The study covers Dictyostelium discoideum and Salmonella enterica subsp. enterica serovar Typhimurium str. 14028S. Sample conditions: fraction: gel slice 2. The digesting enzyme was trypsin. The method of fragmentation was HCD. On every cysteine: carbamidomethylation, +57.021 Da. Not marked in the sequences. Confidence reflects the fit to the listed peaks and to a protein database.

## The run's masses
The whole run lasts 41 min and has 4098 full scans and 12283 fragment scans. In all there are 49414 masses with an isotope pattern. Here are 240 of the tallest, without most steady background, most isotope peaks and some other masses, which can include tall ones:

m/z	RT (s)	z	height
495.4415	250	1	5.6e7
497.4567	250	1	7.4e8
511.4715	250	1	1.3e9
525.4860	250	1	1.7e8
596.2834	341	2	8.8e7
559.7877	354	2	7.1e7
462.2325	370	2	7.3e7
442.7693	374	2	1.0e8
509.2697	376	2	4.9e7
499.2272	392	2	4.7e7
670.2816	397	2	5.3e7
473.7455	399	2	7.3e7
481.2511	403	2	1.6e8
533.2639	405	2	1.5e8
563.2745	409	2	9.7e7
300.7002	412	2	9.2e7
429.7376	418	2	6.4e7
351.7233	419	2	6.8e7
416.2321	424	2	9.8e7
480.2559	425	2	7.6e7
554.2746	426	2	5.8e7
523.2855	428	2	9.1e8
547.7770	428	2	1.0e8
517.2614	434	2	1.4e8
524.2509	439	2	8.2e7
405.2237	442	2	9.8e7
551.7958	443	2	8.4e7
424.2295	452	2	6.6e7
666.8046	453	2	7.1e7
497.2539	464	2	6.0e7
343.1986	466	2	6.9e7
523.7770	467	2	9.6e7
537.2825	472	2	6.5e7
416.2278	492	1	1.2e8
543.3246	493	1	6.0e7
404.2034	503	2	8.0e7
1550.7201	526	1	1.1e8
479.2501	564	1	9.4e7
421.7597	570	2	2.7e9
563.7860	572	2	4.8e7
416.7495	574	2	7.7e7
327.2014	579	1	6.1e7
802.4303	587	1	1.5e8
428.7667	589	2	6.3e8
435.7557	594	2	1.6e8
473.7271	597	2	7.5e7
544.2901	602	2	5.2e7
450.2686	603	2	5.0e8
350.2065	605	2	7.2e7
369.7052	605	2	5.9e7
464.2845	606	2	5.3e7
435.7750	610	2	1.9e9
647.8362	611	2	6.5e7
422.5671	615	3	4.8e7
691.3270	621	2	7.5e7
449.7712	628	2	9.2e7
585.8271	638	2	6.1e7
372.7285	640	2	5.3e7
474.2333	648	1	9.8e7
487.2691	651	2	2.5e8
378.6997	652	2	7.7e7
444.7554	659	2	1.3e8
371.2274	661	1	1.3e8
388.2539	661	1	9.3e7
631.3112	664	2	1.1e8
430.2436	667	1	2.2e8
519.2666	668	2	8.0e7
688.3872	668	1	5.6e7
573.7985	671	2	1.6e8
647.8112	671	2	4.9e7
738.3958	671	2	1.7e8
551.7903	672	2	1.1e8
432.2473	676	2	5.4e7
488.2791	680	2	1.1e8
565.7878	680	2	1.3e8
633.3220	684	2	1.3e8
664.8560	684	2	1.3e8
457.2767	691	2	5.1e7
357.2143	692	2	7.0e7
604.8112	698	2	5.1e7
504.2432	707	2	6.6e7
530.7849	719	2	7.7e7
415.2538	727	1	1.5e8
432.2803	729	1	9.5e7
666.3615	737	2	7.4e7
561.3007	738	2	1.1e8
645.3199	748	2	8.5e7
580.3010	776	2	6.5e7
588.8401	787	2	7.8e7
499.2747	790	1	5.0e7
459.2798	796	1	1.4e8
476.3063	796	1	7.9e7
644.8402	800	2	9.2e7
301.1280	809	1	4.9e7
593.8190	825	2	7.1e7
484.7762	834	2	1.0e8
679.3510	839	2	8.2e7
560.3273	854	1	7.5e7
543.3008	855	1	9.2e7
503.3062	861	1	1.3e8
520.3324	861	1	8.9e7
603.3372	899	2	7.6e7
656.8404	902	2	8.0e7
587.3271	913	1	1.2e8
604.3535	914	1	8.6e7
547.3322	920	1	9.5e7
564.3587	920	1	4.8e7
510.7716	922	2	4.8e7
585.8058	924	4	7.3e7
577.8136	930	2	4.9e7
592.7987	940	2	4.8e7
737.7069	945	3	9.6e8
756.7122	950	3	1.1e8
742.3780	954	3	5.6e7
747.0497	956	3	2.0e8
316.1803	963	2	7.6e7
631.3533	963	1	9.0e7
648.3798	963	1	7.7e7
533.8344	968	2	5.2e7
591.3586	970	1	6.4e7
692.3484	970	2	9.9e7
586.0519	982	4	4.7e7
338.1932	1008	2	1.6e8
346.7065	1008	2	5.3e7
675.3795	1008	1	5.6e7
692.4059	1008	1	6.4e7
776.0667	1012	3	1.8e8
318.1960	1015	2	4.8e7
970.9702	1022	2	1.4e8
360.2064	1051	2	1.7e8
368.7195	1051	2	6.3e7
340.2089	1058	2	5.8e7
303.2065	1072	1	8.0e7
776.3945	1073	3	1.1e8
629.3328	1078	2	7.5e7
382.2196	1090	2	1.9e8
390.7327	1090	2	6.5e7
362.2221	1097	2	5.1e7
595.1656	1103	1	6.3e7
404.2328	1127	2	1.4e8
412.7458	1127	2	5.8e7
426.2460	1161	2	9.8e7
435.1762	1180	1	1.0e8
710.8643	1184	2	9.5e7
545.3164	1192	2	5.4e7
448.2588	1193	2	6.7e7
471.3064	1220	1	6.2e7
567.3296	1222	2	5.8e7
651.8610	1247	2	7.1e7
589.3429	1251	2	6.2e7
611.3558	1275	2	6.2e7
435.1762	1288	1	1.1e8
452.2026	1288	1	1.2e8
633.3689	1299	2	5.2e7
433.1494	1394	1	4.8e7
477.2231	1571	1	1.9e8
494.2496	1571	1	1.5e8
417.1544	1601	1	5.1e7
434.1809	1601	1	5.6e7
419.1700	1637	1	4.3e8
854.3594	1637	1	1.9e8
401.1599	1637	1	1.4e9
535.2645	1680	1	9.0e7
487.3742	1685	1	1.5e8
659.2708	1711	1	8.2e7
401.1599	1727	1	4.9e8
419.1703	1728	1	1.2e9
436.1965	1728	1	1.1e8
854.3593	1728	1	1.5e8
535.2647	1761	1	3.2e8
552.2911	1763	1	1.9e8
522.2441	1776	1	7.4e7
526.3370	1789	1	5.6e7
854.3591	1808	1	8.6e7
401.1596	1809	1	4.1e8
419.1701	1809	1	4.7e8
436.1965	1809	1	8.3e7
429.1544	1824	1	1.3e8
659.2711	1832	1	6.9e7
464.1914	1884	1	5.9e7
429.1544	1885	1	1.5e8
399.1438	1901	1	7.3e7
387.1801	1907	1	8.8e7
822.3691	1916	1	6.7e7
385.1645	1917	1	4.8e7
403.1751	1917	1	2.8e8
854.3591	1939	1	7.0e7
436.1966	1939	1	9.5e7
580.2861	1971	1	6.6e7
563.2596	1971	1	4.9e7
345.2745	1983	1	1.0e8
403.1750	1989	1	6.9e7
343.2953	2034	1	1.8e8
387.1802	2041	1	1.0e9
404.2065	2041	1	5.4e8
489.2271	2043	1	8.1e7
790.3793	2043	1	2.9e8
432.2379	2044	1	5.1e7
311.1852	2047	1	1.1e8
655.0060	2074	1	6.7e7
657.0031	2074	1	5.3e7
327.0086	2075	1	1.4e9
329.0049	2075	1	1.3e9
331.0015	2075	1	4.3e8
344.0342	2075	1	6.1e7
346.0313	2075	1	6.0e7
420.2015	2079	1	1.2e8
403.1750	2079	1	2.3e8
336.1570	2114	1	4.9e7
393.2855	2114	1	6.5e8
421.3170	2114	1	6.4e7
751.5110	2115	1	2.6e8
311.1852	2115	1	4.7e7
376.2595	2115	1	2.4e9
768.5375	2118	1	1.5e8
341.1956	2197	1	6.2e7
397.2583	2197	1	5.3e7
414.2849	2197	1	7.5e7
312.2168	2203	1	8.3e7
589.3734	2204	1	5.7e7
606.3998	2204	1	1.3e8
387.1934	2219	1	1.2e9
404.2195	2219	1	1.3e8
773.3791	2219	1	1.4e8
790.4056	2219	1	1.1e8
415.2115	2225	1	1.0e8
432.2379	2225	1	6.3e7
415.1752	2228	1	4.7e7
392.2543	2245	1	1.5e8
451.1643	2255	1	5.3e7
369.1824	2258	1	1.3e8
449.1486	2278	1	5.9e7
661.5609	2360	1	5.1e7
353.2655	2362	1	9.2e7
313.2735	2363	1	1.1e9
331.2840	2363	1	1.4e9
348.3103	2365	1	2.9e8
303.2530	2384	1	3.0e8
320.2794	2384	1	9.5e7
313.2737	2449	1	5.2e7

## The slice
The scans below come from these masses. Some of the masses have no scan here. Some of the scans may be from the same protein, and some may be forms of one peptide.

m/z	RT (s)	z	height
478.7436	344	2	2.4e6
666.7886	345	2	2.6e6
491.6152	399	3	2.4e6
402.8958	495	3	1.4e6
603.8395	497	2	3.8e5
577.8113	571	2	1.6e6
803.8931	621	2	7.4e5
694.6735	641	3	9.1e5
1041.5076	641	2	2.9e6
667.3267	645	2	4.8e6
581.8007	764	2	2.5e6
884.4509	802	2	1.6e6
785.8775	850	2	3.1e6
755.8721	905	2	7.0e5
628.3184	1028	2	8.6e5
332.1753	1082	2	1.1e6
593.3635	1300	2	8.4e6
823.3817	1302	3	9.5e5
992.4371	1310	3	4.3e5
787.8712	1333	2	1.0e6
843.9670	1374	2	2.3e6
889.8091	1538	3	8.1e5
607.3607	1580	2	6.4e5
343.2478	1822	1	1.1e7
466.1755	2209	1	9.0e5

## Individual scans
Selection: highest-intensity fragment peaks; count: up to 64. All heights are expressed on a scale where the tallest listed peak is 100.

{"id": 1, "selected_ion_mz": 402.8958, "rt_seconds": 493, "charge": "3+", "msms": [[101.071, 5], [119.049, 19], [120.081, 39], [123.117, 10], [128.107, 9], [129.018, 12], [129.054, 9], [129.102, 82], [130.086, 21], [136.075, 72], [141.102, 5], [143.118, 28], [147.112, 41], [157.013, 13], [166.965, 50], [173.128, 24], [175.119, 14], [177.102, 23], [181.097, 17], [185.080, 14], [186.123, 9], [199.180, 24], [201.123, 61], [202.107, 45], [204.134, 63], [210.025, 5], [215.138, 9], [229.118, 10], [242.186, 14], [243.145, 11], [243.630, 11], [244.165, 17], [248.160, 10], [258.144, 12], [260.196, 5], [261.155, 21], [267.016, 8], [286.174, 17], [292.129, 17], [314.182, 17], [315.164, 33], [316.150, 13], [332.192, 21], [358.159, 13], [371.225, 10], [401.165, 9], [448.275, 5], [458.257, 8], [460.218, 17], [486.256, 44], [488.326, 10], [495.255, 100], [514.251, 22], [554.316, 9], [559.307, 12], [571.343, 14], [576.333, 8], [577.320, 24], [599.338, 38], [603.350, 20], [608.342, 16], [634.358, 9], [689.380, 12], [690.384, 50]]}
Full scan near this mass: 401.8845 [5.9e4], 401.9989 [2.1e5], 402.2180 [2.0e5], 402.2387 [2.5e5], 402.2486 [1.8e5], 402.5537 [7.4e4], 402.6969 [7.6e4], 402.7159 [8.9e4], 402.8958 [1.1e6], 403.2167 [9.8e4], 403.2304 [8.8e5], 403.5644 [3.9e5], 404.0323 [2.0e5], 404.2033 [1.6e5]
Candidates: {"LKEDIIYQGK": "99%"}
Source protein: Poly [ADP-ribose] polymerase (DDB_G0286613, Q54LJ4)
Marked peaks: Imm-Q 101.07; y1-H2O 129.10; y1-NH3 130.09; Imm-Y 136.08; y1 147.11; y2-H2O 186.12; y2 204.13; b2 242.19; b4 2+ 243.63; y3-H2O 314.18; y3-NH3 315.16; y3 332.19; internal-EDI 358.16; b3 371.23; a4 458.26; b4 486.26; y4 495.26; a5 571.34; b5 599.34; y5 608.34

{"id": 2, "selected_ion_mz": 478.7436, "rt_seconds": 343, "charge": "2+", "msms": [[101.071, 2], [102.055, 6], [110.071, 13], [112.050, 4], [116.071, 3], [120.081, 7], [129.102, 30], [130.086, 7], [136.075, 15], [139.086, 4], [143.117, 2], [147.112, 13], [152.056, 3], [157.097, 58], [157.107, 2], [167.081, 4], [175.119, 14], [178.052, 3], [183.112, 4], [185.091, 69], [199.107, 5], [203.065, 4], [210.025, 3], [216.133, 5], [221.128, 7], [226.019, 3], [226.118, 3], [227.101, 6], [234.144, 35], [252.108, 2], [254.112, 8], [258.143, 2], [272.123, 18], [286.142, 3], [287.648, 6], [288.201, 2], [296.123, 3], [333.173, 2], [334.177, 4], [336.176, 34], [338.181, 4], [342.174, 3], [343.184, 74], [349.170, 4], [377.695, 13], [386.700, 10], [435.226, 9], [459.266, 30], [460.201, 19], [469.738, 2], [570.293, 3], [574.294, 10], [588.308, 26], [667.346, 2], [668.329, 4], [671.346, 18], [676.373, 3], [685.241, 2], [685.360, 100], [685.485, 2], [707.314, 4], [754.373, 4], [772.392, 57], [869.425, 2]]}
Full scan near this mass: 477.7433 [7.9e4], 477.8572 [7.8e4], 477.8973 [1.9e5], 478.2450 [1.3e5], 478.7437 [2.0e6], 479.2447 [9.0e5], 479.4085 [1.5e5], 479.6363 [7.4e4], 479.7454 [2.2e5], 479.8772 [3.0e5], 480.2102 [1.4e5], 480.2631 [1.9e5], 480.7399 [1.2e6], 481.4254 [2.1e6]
Candidates: {"SPSPEGNIR": "99%"}
Source protein: Poly [ADP-ribose] polymerase (DDB_G0286613, Q54LJ4)
Marked peaks: Imm-E 102.06; a2 157.10; y1-H2O 157.11; b2-H2O 167.08; y1 175.12; b2 185.09; internal-PE-CO 199.11; internal-PE 227.10; b3-H2O 254.11; b3 272.12; y5-NH3 2+ 286.14; y2 288.20; y6-H2O 2+ 334.18; y6 2+ 343.18; y7-H2O 2+ 377.70; y7 2+ 386.70; y8 2+ 435.23; y4 459.27; precursor-H2O 2+ 469.74; y5-H2O 570.29; y5 588.31; y6-H2O 667.35; y6-NH3 668.33; y6 685.36; y7 772.39

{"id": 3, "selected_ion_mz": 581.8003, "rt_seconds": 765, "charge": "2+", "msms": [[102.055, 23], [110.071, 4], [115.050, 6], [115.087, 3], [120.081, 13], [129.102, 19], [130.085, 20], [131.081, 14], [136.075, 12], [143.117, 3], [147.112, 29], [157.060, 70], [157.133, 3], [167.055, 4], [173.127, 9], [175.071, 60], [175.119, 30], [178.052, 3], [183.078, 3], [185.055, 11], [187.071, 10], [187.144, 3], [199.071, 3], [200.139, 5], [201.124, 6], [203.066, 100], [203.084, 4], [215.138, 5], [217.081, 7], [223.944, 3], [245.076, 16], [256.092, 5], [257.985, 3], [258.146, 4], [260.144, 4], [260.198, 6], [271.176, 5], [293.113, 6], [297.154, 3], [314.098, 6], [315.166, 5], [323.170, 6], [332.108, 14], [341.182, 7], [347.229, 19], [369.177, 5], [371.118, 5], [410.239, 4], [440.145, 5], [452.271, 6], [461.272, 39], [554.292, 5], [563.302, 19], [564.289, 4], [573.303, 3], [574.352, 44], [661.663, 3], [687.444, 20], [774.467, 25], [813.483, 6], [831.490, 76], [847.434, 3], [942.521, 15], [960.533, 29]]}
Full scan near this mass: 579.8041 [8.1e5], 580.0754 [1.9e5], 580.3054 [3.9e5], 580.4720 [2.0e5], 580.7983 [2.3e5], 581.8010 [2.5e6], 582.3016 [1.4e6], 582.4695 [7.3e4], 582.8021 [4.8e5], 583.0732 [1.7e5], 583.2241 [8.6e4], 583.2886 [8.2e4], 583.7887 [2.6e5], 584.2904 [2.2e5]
Candidates: {"SDEGSLLNSIK": "99%"}
Source protein: Poly [ADP-ribose] polymerase (DDB_G0286613, Q54LJ4)
Marked peaks: Imm-E 102.06; y1-H2O 129.10; y1-NH3 130.09; y1 147.11; internal-SL-CO 173.13; a2 175.07; b2-H2O 185.06; internal-EG 187.07; internal-SL 201.12; b2 203.07; internal-DE-CO 217.08; internal-DE 245.08; internal-GSL 258.15; y2 260.20; internal-LNS-H2O 297.15; b3-H2O 314.10; internal-LNS 315.17; b3 332.11; y3 347.23; b4-H2O 371.12; y4 461.27; y5 574.35; y6 687.44; y7 774.47; y8-H2O 813.48; y8 831.49; y9-H2O 942.52; y9 960.53

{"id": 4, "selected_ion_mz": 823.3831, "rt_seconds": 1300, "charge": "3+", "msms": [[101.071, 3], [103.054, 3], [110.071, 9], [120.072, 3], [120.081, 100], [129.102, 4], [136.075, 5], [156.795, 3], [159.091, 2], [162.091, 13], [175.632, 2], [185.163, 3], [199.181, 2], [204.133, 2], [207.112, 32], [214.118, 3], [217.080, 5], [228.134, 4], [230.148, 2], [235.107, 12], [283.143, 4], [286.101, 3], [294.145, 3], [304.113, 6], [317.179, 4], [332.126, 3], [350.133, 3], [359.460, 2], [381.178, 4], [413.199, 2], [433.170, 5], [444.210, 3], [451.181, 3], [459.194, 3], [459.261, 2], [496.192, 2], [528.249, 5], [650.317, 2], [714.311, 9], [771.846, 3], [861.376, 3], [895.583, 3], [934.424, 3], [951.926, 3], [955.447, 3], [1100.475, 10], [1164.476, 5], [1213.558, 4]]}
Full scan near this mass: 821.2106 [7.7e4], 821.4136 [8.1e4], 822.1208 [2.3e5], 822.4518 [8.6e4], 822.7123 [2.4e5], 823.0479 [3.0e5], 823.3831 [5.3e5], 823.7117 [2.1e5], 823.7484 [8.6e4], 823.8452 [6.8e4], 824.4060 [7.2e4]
Candidates: {"FSDTINVFHQISDTFGEFSM(+15.99)K isolated at M+2": "99%"}
Source protein: Poly [ADP-ribose] polymerase (DDB_G0286613, Q54LJ4)
Marked peaks: Imm-Q 101.07; Imm-H 110.07; Imm-F 120.08; y1-H2O 129.10; a2 207.11; internal-NV 214.12; internal-DT 217.08; internal-IN 228.13; y2-CH4SO 230.15; b2 235.11; internal-SDT-H2O 286.10; y2 294.15; internal-SDT 304.11; y3-CH4SO 317.18; b3-H2O 332.13; b3 350.13; y3 381.18; b4-H2O 433.17; internal-DTIN 444.21; b4 451.18; y4 528.25; y6 714.31; y13 2+ 771.85; y7 861.38; y16 2+ 951.93; y10 1164.48

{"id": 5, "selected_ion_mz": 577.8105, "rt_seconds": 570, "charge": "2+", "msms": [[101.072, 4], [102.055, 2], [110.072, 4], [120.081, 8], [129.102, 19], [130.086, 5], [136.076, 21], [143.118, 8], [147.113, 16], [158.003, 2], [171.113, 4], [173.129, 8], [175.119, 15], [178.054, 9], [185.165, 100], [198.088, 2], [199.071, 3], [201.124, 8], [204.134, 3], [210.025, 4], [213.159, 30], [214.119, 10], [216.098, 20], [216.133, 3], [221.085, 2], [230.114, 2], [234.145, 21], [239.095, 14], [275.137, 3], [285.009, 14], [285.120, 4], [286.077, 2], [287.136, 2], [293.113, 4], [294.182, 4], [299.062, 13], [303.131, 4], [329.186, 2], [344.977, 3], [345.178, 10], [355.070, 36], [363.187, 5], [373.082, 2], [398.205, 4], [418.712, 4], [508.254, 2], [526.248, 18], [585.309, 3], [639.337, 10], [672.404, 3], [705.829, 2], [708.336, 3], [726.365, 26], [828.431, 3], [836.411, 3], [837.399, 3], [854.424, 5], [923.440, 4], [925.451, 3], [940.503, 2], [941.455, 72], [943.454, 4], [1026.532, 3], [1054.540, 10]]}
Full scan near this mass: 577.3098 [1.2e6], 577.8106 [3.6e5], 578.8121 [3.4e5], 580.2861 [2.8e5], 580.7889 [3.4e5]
Candidates: {"VLSQSLYESK isolated at M+1": "99%"}
Source protein: Poly [ADP-ribose] polymerase (DDB_G0286613, Q54LJ4)
Marked peaks: Imm-Q 101.07; Imm-E 102.06; y1-H2O 129.10; y1-NH3 130.09; Imm-Y 136.08; y1 147.11; internal-LS-CO 173.13; a2 185.17; internal-SQ-H2O 198.09; internal-LS 201.12; b2 213.16; internal-SQ 216.10; y2-H2O 216.13; y2 234.15; internal-SQS-H2O 285.12; internal-YE 293.11; internal-SQS 303.13; y3-H2O 345.18; y3 363.19; y7-H2O 2+ 418.71; y4 526.25; y5 639.34; y6 726.37; y7-H2O 836.41; y7-NH3 837.40; y7 854.42; y8-H2O 923.44; y8 941.46; y9 1054.54

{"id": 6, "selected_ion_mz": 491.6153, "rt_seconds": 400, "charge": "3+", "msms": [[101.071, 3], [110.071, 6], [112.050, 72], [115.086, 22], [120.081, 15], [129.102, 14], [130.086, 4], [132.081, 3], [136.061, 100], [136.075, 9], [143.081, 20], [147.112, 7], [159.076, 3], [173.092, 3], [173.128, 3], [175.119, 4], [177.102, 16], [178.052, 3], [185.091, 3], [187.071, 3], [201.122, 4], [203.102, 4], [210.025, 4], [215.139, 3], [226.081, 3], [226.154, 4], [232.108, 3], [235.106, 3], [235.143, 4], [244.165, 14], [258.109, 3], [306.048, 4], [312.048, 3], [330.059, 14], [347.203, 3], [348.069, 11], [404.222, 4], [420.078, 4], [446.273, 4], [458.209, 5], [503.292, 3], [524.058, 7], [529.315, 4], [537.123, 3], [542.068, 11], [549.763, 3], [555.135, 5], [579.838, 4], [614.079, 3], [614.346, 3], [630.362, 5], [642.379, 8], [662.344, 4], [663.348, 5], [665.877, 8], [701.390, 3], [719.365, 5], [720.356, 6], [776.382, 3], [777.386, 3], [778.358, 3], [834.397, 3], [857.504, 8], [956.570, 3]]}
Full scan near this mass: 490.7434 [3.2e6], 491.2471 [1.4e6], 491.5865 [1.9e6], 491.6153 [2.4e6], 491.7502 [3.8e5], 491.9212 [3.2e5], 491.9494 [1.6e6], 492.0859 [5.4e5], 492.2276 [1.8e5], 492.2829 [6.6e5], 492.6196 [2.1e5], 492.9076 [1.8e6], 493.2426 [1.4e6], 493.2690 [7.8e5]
Candidates: {"AAATTTVSKPTSLPK": "99%"}
Source protein: Poly [ADP-ribose] polymerase (DDB_G0286613, Q54LJ4)
Marked peaks: a2 115.09; y1-H2O 129.10; y1-NH3 130.09; b2 143.08; y1 147.11; y2-H2O 226.15; y2 244.17; y10 2+ 529.32; y11 2+ 579.84; y12 2+ 630.36; y6 642.38; y13 2+ 665.88; y8 857.50; y9 956.57

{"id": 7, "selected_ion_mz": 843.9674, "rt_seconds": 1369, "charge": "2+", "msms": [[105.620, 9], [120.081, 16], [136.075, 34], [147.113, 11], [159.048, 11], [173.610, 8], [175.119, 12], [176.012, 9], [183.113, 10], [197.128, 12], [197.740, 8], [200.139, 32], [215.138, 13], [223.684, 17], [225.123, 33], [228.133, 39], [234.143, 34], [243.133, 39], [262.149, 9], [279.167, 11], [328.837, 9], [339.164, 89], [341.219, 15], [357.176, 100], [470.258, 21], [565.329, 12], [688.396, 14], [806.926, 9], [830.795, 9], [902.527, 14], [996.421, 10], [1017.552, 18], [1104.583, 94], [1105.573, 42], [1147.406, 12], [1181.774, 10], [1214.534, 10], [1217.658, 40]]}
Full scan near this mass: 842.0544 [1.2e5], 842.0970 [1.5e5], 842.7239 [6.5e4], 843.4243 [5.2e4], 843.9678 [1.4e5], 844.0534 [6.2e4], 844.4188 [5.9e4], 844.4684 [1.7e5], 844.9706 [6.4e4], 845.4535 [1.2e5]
Candidates: {"ELNLLSDTINNLISK": "99%"}
Source protein: Poly [ADP-ribose] polymerase (DDB_G0286613, Q54LJ4)
Marked peaks: y1 147.11; internal-LN-CO 200.14; a2 215.14; b2-H2O 225.12; internal-LN 228.13; y2 234.14; b2 243.13; b3-H2O 339.16; internal-LNL 341.22; b3 357.18; b4 470.26; b5-H2O 565.33; y6 688.40; y8 902.53; y9 1017.55; y10 1104.58; y11 1217.66

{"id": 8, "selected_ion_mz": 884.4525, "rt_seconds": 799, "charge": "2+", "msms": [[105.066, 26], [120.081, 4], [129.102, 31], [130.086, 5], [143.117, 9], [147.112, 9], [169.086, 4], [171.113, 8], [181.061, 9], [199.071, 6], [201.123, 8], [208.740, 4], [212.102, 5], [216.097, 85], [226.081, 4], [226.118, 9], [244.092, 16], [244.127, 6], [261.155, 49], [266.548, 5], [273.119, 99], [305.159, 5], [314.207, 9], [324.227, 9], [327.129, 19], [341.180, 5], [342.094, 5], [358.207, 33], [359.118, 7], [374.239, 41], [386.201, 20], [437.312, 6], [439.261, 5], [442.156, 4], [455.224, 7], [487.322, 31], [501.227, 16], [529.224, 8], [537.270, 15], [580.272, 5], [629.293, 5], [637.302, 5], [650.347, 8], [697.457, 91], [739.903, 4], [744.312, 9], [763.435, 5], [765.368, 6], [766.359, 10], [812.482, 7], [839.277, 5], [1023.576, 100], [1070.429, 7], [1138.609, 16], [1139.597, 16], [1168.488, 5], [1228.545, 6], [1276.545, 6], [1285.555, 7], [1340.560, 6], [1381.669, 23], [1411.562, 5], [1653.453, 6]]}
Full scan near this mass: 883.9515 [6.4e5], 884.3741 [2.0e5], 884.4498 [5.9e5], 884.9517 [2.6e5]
Candidates: {"SQGIDQDPNDPILLNK isolated at M+1": "99%"}
Source protein: Poly [ADP-ribose] polymerase (DDB_G0286613, Q54LJ4)
Marked peaks: y1-H2O 129.10; y1-NH3 130.09; internal-GI-CO 143.12; y1 147.11; internal-GI 171.11; b2-NH3 199.07; internal-PN 212.10; b2 216.10; internal-DQ 244.09; y2-NH3 244.13; y2 261.16; b3 273.12; internal-PIL 324.23; internal-DPN 327.13; a4 358.21; internal-DQD 359.12; y3 374.24; b4 386.20; internal-PILL 437.31; internal-DPND 442.16; y4 487.32; b5 501.23; b6 629.29; internal-PNDPIL 650.35; y6 697.46; b7 744.31; y7 812.48; y9 1023.58; b10 1070.43; y10 1138.61

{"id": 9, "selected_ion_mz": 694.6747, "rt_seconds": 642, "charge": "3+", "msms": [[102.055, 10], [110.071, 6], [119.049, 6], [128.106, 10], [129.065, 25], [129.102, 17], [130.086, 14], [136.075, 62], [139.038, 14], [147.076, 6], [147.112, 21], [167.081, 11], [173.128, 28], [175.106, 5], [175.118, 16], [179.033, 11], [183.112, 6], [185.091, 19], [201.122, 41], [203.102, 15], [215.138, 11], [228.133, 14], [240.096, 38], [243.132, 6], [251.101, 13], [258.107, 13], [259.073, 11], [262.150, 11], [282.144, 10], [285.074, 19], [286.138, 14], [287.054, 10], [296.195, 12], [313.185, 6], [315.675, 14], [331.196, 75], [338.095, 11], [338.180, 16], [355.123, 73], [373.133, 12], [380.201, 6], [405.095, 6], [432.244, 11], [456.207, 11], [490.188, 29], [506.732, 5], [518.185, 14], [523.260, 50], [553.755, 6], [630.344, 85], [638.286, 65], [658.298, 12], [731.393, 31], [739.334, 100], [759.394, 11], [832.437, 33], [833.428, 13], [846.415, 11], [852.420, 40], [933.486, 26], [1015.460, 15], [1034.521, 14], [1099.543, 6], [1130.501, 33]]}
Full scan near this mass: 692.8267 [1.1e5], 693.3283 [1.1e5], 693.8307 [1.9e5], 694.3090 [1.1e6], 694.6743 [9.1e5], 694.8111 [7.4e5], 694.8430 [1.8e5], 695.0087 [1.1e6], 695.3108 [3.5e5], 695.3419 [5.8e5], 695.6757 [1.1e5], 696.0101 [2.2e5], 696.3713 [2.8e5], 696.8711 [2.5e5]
Candidates: {"LSINDDSTTTTTTTPTTPSK": "99%"}
Source protein: Poly [ADP-ribose] polymerase (DDB_G0286613, Q54LJ4)
Marked peaks: y1-H2O 129.10; y1-NH3 130.09; y1 147.11; a2 173.13; b2-H2O 183.11; b2 201.12; internal-TPS 286.14; b3-H2O 296.20; y3-H2O 313.19; y6 2+ 315.68; y3 331.20; y4 432.24; y6 630.34; b6 658.30; y7 731.39; y8 832.44; y9 933.49; y10 1034.52

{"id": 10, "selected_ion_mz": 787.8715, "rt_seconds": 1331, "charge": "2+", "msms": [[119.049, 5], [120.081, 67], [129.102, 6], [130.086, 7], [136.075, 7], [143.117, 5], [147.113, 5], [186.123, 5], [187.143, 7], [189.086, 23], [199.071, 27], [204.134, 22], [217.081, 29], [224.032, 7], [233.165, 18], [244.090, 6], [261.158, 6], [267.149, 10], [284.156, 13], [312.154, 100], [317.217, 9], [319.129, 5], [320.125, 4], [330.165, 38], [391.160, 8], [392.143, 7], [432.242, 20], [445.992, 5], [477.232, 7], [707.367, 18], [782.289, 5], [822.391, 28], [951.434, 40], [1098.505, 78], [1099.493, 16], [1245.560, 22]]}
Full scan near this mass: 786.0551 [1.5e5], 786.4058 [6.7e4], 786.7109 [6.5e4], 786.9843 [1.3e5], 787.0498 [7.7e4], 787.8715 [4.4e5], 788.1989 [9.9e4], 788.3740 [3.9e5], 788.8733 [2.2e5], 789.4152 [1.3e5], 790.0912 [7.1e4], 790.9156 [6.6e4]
Candidates: {"DTLFFEDFQDLGK": "99%"}
Source protein: Calnexin (cnxA, Q55BA8)
Marked peaks: Imm-F 120.08; y1-H2O 129.10; y1-NH3 130.09; y1 147.11; y2-H2O 186.12; a2 189.09; b2-H2O 199.07; y2 204.13; b2 217.08; internal-LF-CO 233.17; internal-QD 244.09; internal-LF 261.16; b3-H2O 312.15; y3 317.22; b3 330.17; internal-DFQ 391.16; internal-FED 392.14; y4 432.24; b4 477.23; y6 707.37; y7 822.39; y8 951.43; y9 1098.51; y10 1245.56

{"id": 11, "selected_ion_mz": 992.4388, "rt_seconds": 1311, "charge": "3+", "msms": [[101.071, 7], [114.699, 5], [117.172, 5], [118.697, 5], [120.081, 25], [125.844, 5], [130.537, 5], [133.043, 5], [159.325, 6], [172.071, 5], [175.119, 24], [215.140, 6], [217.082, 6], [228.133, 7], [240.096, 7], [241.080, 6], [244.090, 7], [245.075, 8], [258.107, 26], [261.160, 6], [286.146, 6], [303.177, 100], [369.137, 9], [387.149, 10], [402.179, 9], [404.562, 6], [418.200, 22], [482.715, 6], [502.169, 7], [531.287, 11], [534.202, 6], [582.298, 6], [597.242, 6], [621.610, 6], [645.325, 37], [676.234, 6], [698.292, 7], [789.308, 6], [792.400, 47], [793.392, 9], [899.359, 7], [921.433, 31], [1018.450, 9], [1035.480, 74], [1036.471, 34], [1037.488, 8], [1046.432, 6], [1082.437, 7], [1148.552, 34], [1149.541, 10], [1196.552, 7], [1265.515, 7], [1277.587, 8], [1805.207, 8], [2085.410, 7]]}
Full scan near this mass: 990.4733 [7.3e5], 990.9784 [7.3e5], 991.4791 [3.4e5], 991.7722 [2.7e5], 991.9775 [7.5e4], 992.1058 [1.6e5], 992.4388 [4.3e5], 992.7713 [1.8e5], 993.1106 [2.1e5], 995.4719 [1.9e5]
Candidates: {"DSTTECLQFIEDEQEINEFNLDQR isolated at M+2": "90%", "DSTTECLQFIEDEQ(+0.98)EINEFNLDQR isolated at M+1": "5%"}
The extra dalton could be deamidation or an isotope peak.
Source protein: Poly [ADP-ribose] polymerase (DDB_G0286613, Q54LJ4)
Marked peaks for the leading candidate: Imm-Q 101.07; Imm-F 120.08; Imm-C(cam) 133.04; y1 175.12; internal-ED-CO 217.08; internal-IN 228.13; internal-EQ-H2O 240.10; internal-NE 244.09; internal-ED 245.08; internal-EQ 258.11; internal-FI 261.16; y2-NH3 286.15; y2 303.18; b4-H2O 387.15; internal-CLQ 402.18; y3 418.20; y4 531.29; b5 534.20; y5 645.33; b6-H2O 676.23; b7-H2O 789.31; y6 792.40; y7 921.43; y8-NH3 1018.45; y8 1035.48; b9 1082.44; y9 1148.55; y10 1277.59

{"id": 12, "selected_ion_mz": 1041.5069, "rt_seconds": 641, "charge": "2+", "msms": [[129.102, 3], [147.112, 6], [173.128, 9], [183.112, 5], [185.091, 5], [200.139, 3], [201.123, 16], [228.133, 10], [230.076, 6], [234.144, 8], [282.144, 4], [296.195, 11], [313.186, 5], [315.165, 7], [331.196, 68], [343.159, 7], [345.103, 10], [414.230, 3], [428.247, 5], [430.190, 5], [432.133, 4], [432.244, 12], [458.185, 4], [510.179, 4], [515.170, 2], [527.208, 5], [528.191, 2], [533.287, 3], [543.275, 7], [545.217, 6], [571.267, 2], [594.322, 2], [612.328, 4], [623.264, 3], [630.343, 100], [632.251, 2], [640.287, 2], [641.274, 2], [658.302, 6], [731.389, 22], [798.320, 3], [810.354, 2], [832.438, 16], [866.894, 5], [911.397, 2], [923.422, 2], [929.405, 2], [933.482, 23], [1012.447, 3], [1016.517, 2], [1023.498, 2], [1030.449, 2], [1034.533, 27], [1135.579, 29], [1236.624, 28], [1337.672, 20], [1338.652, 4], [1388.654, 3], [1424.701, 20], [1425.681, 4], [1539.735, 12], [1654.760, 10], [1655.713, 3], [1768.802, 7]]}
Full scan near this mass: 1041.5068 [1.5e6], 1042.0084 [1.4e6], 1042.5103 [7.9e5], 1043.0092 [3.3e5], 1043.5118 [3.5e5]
Same neutral mass as scan 9, at another charge and at about the same time. Shared peaks include that scan's y1, y3, y4, y6, y7, y8, y9 and y10.
Candidates: {"LSINDDSTTTTTTTPTTPSK": "99%"}
Source protein: Poly [ADP-ribose] polymerase (DDB_G0286613, Q54LJ4)
Marked peaks: y1-H2O 129.10; y1 147.11; a2 173.13; b2-H2O 183.11; internal-PS 185.09; internal-IN-CO 200.14; b2 201.12; internal-IN 228.13; internal-ND 230.08; y2 234.14; b3-H2O 296.20; y3-H2O 313.19; internal-SIN 315.17; y3 331.20; internal-IND 343.16; internal-NDD 345.10; y4-H2O 414.23; b4 428.25; internal-SIND 430.19; internal-NDDS 432.13; y4 432.24; internal-INDD 458.19; y5 533.29; b5 543.28; y6-H2O 612.33; y6 630.34; b6-H2O 640.29; b6-NH3 641.27; b6 658.30; y7 731.39; y8 832.44; y9 933.48; y10-H2O 1016.52; y10 1034.53; y11 1135.58; y12 1236.62; y13 1337.67; y14 1424.70; y15 1539.74; y16 1654.76; y17 1768.80

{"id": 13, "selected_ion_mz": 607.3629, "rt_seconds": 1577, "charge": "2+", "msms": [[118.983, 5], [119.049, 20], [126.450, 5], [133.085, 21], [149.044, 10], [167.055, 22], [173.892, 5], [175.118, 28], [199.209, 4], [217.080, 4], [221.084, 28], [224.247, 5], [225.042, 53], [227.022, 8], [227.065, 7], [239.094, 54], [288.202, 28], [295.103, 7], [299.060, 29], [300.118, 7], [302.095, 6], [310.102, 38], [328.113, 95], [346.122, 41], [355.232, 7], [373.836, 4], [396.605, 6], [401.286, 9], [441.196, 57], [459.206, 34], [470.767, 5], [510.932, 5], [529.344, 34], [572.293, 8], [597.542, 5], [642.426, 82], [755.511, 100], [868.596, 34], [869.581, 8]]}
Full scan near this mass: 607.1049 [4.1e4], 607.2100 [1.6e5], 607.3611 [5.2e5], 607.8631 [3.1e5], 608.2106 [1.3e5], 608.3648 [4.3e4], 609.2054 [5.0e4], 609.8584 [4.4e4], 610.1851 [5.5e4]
Candidates: {"(+27.99)-DTTLLLQLIR": "85%"}
Source protein: Poly [ADP-ribose] polymerase (DDB_G0286613, Q54LJ4)
Marked peaks: y1 175.12; a2 217.08; b2-H2O 227.07; y2 288.20; b3-H2O 328.11; b3 346.12; internal-LLQ 355.23; y3 401.29; b4-H2O 441.20; b4 459.21; y4 529.34; b5 572.29; y5 642.43; y6 755.51; y7 868.60

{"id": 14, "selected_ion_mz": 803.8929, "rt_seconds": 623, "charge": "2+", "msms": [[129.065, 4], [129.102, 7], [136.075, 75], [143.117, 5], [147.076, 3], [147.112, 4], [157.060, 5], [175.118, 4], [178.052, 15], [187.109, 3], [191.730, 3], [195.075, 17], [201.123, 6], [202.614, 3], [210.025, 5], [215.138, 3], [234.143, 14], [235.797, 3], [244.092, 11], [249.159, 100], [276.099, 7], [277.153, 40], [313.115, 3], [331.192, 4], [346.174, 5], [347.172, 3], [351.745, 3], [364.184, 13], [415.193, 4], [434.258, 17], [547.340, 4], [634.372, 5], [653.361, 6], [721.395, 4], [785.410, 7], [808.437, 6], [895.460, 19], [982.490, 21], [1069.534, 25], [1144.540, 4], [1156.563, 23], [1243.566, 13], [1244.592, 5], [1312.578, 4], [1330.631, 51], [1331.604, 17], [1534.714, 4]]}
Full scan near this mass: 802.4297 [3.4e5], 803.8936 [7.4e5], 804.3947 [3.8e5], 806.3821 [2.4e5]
Candidates: {"YLSSSSSSSSSLSLSK": "99%"}
Source protein: Poly [ADP-ribose] polymerase (DDB_G0286613, Q54LJ4)
Marked peaks: y1-H2O 129.10; Imm-Y 136.08; y1 147.11; internal-LS 201.12; y2 234.14; a2 249.16; b2 277.15; b3-H2O 346.17; b3 364.18; y4 434.26; y5 547.34; y6 634.37; y7 721.40; y8 808.44; y9 895.46; y10 982.49; y11 1069.53; y12 1156.56; y14 1330.63

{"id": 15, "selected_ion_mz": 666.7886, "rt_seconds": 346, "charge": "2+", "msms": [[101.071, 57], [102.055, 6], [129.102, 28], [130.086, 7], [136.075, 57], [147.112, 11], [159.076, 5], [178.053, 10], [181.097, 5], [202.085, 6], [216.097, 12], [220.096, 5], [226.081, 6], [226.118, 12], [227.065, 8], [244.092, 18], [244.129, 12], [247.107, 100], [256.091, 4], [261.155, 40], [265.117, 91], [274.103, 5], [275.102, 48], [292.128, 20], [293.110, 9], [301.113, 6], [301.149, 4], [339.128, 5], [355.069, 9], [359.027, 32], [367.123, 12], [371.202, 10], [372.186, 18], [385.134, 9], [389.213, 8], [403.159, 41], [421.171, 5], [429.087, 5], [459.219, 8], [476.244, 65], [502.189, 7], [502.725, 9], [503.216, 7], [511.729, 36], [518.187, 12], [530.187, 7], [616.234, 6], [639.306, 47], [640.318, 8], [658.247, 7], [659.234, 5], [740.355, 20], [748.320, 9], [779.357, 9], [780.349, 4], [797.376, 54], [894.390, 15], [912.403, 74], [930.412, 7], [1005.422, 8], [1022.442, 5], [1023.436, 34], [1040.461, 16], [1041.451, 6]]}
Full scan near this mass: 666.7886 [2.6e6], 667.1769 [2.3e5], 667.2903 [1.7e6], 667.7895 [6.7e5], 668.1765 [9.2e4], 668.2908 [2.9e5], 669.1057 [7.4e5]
Candidates: {"EYQDGTYSQNK": "99%"}
Source protein: Poly [ADP-ribose] polymerase (DDB_G0286613, Q54LJ4)
Marked peaks: Imm-Q 101.07; a1 102.06; y1-H2O 129.10; y1-NH3 130.09; Imm-Y 136.08; y1 147.11; internal-GT 159.08; internal-SQ 216.10; internal-QD 244.09; y2-NH3 244.13; internal-DGT-H2O 256.09; y2 261.16; a2 265.12; internal-DGT 274.10; b2-H2O 275.10; internal-YQ 292.13; b2 293.11; internal-QDG 301.11; y3-H2O 371.20; y3-NH3 372.19; y3 389.21; b3-H2O 403.16; b3 421.17; y4-NH3 459.22; y4 476.24; y9-H2O 2+ 511.73; b4-H2O 518.19; y5 639.31; y6 740.36; y7-NH3 780.35; y7 797.38; y8-H2O 894.39; y8 912.40; y9-H2O 1022.44; y9-NH3 1023.44; y9 1040.46

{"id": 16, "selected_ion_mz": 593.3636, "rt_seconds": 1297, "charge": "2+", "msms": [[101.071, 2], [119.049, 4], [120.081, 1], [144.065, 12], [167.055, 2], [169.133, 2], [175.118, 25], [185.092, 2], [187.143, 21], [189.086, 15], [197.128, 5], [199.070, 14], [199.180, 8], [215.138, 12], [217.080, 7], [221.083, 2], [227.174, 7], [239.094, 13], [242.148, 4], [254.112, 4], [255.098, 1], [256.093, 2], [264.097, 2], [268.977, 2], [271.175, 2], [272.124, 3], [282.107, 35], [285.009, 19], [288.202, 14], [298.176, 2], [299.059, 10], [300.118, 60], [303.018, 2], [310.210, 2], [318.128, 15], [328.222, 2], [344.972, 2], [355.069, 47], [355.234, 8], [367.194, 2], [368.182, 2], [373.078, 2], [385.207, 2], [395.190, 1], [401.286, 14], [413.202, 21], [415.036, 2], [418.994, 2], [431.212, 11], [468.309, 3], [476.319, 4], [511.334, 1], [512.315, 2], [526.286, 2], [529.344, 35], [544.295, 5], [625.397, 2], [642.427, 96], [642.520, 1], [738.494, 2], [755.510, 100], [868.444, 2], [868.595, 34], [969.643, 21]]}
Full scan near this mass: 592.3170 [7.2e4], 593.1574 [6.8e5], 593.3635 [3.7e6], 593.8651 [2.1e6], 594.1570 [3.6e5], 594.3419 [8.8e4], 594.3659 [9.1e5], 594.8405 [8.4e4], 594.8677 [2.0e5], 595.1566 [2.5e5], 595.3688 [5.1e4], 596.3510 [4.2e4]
Compared with scan 13, the neutral mass is about 28.00 Da lighter. Recurring here: that scan's y1, y2, y3, y4, y5, y6 and y7. Moved by the same mass: that scan's b3 to 318.13, b4 to 431.21, b5 to 544.30.
Candidates: {"DTTLLLQLIR": "99%"}
Source protein: Poly [ADP-ribose] polymerase (DDB_G0286613, Q54LJ4)
Marked peaks: Imm-Q 101.07; y1 175.12; internal-TL-CO 187.14; a2 189.09; internal-TL-H2O 197.13; b2-H2O 199.07; internal-LL-CO 199.18; internal-TL 215.14; b2 217.08; internal-LL 227.17; internal-LQ 242.15; y2-NH3 271.18; y2 288.20; b3-H2O 300.12; internal-TLL-H2O 310.21; b3 318.13; internal-TLL 328.22; internal-LLQ 355.23; y3 401.29; b4-H2O 413.20; b4 431.21; y8-H2O 2+ 476.32; y4-H2O 511.33; y4-NH3 512.32; b5-H2O 526.29; y4 529.34; b5 544.30; y5-NH3 625.40; y5 642.43; y6 755.51; y7 868.60; y8 969.64

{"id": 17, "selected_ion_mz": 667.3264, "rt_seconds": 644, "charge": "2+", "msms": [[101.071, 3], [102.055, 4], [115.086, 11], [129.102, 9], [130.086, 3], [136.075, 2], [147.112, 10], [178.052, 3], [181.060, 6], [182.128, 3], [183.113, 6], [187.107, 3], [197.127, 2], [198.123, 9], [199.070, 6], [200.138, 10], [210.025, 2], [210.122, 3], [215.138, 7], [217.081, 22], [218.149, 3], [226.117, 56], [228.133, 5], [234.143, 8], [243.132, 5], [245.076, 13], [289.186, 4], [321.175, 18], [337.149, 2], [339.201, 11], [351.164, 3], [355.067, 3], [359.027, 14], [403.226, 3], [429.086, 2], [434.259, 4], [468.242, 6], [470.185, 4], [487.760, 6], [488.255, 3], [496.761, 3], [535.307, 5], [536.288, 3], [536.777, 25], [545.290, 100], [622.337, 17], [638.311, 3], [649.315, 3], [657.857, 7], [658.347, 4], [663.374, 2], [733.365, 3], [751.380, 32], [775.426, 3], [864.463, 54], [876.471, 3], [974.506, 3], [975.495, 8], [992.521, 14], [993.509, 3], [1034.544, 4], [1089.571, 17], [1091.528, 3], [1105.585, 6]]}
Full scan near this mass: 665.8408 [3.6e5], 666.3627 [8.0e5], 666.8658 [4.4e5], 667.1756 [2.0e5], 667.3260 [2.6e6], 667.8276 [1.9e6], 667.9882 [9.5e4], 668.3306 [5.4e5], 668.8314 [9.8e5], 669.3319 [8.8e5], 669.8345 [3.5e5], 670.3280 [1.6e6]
Candidates: {"DEPQIESTISSK": "99%"}
Source protein: Poly [ADP-ribose] polymerase (DDB_G0286613, Q54LJ4)
Marked peaks: Imm-Q 101.07; Imm-E 102.06; y1-H2O 129.10; y1-NH3 130.09; y1 147.11; internal-TI-H2O 197.13; internal-PQ-CO 198.12; internal-TI 215.14; a2 217.08; internal-PQ 226.12; y2 234.14; internal-IE 243.13; b2 245.08; y3 321.18; internal-PQI 339.20; y4 434.26; internal-EPQI 468.24; b4 470.19; y9-H2O 2+ 487.76; y9-NH3 2+ 488.26; y9 2+ 496.76; y5 535.31; y10-H2O 2+ 536.29; y10-NH3 2+ 536.78; y10 2+ 545.29; y6 622.34; y7-H2O 733.37; y7 751.38; y8 864.46; y9-H2O 974.51; y9-NH3 975.50; y9 992.52; y10 1089.57

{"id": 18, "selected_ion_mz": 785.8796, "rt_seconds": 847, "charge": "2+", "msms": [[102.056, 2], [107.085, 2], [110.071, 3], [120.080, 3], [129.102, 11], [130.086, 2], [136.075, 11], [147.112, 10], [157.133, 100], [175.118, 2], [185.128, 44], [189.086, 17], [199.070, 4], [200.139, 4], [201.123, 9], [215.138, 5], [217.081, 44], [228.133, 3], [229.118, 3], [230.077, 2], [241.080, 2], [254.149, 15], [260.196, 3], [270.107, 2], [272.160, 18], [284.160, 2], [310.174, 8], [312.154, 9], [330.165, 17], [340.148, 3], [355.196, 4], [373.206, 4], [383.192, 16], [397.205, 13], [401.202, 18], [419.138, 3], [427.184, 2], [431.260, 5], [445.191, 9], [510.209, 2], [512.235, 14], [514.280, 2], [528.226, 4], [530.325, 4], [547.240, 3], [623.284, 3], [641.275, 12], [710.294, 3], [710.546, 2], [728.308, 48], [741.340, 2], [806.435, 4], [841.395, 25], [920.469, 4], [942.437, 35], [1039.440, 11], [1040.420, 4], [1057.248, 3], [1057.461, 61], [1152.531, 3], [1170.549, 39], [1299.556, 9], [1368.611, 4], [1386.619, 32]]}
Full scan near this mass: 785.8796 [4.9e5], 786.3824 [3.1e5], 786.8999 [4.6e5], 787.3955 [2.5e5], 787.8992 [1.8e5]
Candidates: {"AISELDTLSEDSYK": "99%"}
Source protein: Poly [ADP-ribose] polymerase (DDB_G0286613, Q54LJ4)
Marked peaks: Imm-E 102.06; y1-H2O 129.10; y1-NH3 130.09; Imm-Y 136.08; y1 147.11; a2 157.13; b2 185.13; internal-SE-CO 189.09; internal-SE-H2O 199.07; internal-IS 201.12; internal-TL 215.14; internal-SE 217.08; internal-LD 229.12; b3-H2O 254.15; b3 272.16; y2 310.17; internal-ISE-H2O 312.15; internal-ISE 330.17; a4 373.21; b4-H2O 383.19; y3 397.21; b4 401.20; internal-SEDS 419.14; internal-SELD 445.19; y4 512.24; b5 514.28; y5 641.28; y6-H2O 710.29; y6 728.31; y7 841.40; y8 942.44; y9 1057.46; y10-H2O 1152.53; y10 1170.55; y12-H2O 1368.61; y12 1386.62

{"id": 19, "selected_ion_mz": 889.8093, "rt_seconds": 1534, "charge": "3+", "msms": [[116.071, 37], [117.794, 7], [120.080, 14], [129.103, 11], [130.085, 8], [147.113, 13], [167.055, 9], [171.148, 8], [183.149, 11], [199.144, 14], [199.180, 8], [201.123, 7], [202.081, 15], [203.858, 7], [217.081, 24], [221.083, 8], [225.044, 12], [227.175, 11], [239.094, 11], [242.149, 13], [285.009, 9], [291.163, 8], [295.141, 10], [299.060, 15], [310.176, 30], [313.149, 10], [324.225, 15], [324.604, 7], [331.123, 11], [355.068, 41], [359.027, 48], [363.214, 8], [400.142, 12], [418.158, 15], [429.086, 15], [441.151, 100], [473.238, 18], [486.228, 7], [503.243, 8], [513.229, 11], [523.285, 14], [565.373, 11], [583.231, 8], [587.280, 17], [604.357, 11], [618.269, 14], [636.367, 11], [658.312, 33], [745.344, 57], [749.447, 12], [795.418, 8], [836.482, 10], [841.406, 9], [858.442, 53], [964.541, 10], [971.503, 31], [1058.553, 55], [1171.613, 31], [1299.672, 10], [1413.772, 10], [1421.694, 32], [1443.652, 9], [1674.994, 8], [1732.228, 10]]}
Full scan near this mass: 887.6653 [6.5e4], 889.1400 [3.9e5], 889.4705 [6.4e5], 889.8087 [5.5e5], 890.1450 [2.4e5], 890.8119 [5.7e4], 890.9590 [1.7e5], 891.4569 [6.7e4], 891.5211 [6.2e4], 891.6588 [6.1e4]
Candidates: {"SENSLSPTNPILLQLSLLSANYYK isolated at M+2": "98%"}
Source protein: Poly [ADP-ribose] polymerase (DDB_G0286613, Q54LJ4)
Marked peaks: y1-H2O 129.10; y1-NH3 130.09; y1 147.11; internal-IL-CO 199.18; internal-SL 201.12; internal-NS 202.08; b2 217.08; internal-IL 227.18; internal-LQ 242.15; internal-PTN-H2O 295.14; y2 310.18; internal-PTN 313.15; internal-PIL 324.23; b3 331.12; b4-H2O 400.14; b4 418.16; y3 473.24; b5-H2O 513.23; internal-PTNPI 523.29; y4 587.28; b6 618.27; internal-PTNPIL 636.37; y5 658.31; y6 745.34; y7-NH3 841.41; y7 858.44; y8 971.50; y9 1058.55; y10 1171.61; y11 1299.67

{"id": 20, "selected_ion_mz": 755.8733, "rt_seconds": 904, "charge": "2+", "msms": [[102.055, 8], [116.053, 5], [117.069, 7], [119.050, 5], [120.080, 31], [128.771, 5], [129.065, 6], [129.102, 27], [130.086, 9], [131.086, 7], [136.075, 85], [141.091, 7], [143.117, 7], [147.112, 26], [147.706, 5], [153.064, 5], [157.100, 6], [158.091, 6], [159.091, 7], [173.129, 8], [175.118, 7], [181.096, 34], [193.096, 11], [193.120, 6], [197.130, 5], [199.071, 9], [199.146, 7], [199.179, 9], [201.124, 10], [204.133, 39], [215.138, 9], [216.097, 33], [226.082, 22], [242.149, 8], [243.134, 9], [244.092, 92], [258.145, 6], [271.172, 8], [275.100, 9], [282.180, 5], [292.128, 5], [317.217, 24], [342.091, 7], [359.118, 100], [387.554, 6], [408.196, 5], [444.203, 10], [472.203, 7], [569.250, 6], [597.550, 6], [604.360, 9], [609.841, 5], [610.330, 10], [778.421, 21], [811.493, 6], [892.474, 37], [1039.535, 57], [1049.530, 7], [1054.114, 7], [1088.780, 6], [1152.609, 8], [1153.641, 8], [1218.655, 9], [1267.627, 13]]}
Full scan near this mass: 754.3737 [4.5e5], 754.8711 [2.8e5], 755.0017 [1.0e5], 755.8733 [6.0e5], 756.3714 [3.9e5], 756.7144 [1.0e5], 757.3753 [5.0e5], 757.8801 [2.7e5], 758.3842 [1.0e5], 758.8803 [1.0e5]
Candidates: {"NEDIFNSSSSIIGK": "99%"}
Source protein: Poly [ADP-ribose] polymerase (DDB_G0286613, Q54LJ4)
Marked peaks: Imm-E 102.06; Imm-F 120.08; y1-H2O 129.10; y1-NH3 130.09; y1 147.11; internal-SI-CO 173.13; internal-SI 201.12; y2 204.13; a2 216.10; b2-H2O 226.08; b2 244.09; y3 317.22; b3-NH3 342.09; b3 359.12; a4 444.20; b4 472.20; y6 604.36; y8 778.42; y9 892.47; y10 1039.54; y11 1152.61

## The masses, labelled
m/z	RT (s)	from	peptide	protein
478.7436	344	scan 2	SPSPEGNIR	Poly [ADP-ribose] polymerase (Q54LJ4)
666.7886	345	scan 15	EYQDGTYSQNK	Poly [ADP-ribose] polymerase (Q54LJ4)
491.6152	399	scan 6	AAATTTVSKPTSLPK	Poly [ADP-ribose] polymerase (Q54LJ4)
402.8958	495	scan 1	LKEDIIYQGK	Poly [ADP-ribose] polymerase (Q54LJ4)
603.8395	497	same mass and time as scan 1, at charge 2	LKEDIIYQGK	Poly [ADP-ribose] polymerase (Q54LJ4)
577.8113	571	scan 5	VLSQSLYESK isolated at M+1	Poly [ADP-ribose] polymerase (Q54LJ4)
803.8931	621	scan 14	YLSSSSSSSSSLSLSK	Poly [ADP-ribose] polymerase (Q54LJ4)
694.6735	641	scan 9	LSINDDSTTTTTTTPTTPSK	Poly [ADP-ribose] polymerase (Q54LJ4)
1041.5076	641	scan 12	LSINDDSTTTTTTTPTTPSK	Poly [ADP-ribose] polymerase (Q54LJ4)
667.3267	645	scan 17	DEPQIESTISSK	Poly [ADP-ribose] polymerase (Q54LJ4)
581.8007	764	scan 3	SDEGSLLNSIK	Poly [ADP-ribose] polymerase (Q54LJ4)
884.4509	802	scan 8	SQGIDQDPNDPILLNK isolated at M+1	Poly [ADP-ribose] polymerase (Q54LJ4)
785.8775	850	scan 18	AISELDTLSEDSYK	Poly [ADP-ribose] polymerase (Q54LJ4)
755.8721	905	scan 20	NEDIFNSSSSIIGK	Poly [ADP-ribose] polymerase (Q54LJ4)
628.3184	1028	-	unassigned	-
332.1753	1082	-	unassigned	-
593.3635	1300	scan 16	DTTLLLQLIR	Poly [ADP-ribose] polymerase (Q54LJ4)
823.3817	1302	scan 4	FSDTINVFHQISDTFGEFSM(+15.99)K isolated at M+2	Poly [ADP-ribose] polymerase (Q54LJ4)
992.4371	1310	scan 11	DSTTECLQFIEDEQEINEFNLDQR isolated at M+2	Poly [ADP-ribose] polymerase (Q54LJ4)
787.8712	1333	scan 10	DTLFFEDFQDLGK	cnxA
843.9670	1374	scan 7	ELNLLSDTINNLISK	Poly [ADP-ribose] polymerase (Q54LJ4)
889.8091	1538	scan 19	SENSLSPTNPILLQLSLLSANYYK isolated at M+2	Poly [ADP-ribose] polymerase (Q54LJ4)
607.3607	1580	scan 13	(+27.99)-DTTLLLQLIR	Poly [ADP-ribose] polymerase (Q54LJ4)
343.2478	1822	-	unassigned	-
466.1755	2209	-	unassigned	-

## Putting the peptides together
- Scans 1, 2, 3, 4, 5, 6, 7, 8, 9, 11, 12, 13, 14, 15, 16, 17, 18, 19 and 20: 17 peptides of Poly [ADP-ribose] polymerase (DDB_G0286613, Q54LJ4). These scans cover residues 1294-1304, 1373-1388, 1405-1440, 1445-1464, 1472-1481, 1542-1565, 1584-1631, 1646-1657, 1736-1744, 2094-2104, 2234-2248, 2275-2284, 2372-2387 and 2399-2412 of its 2563 residues.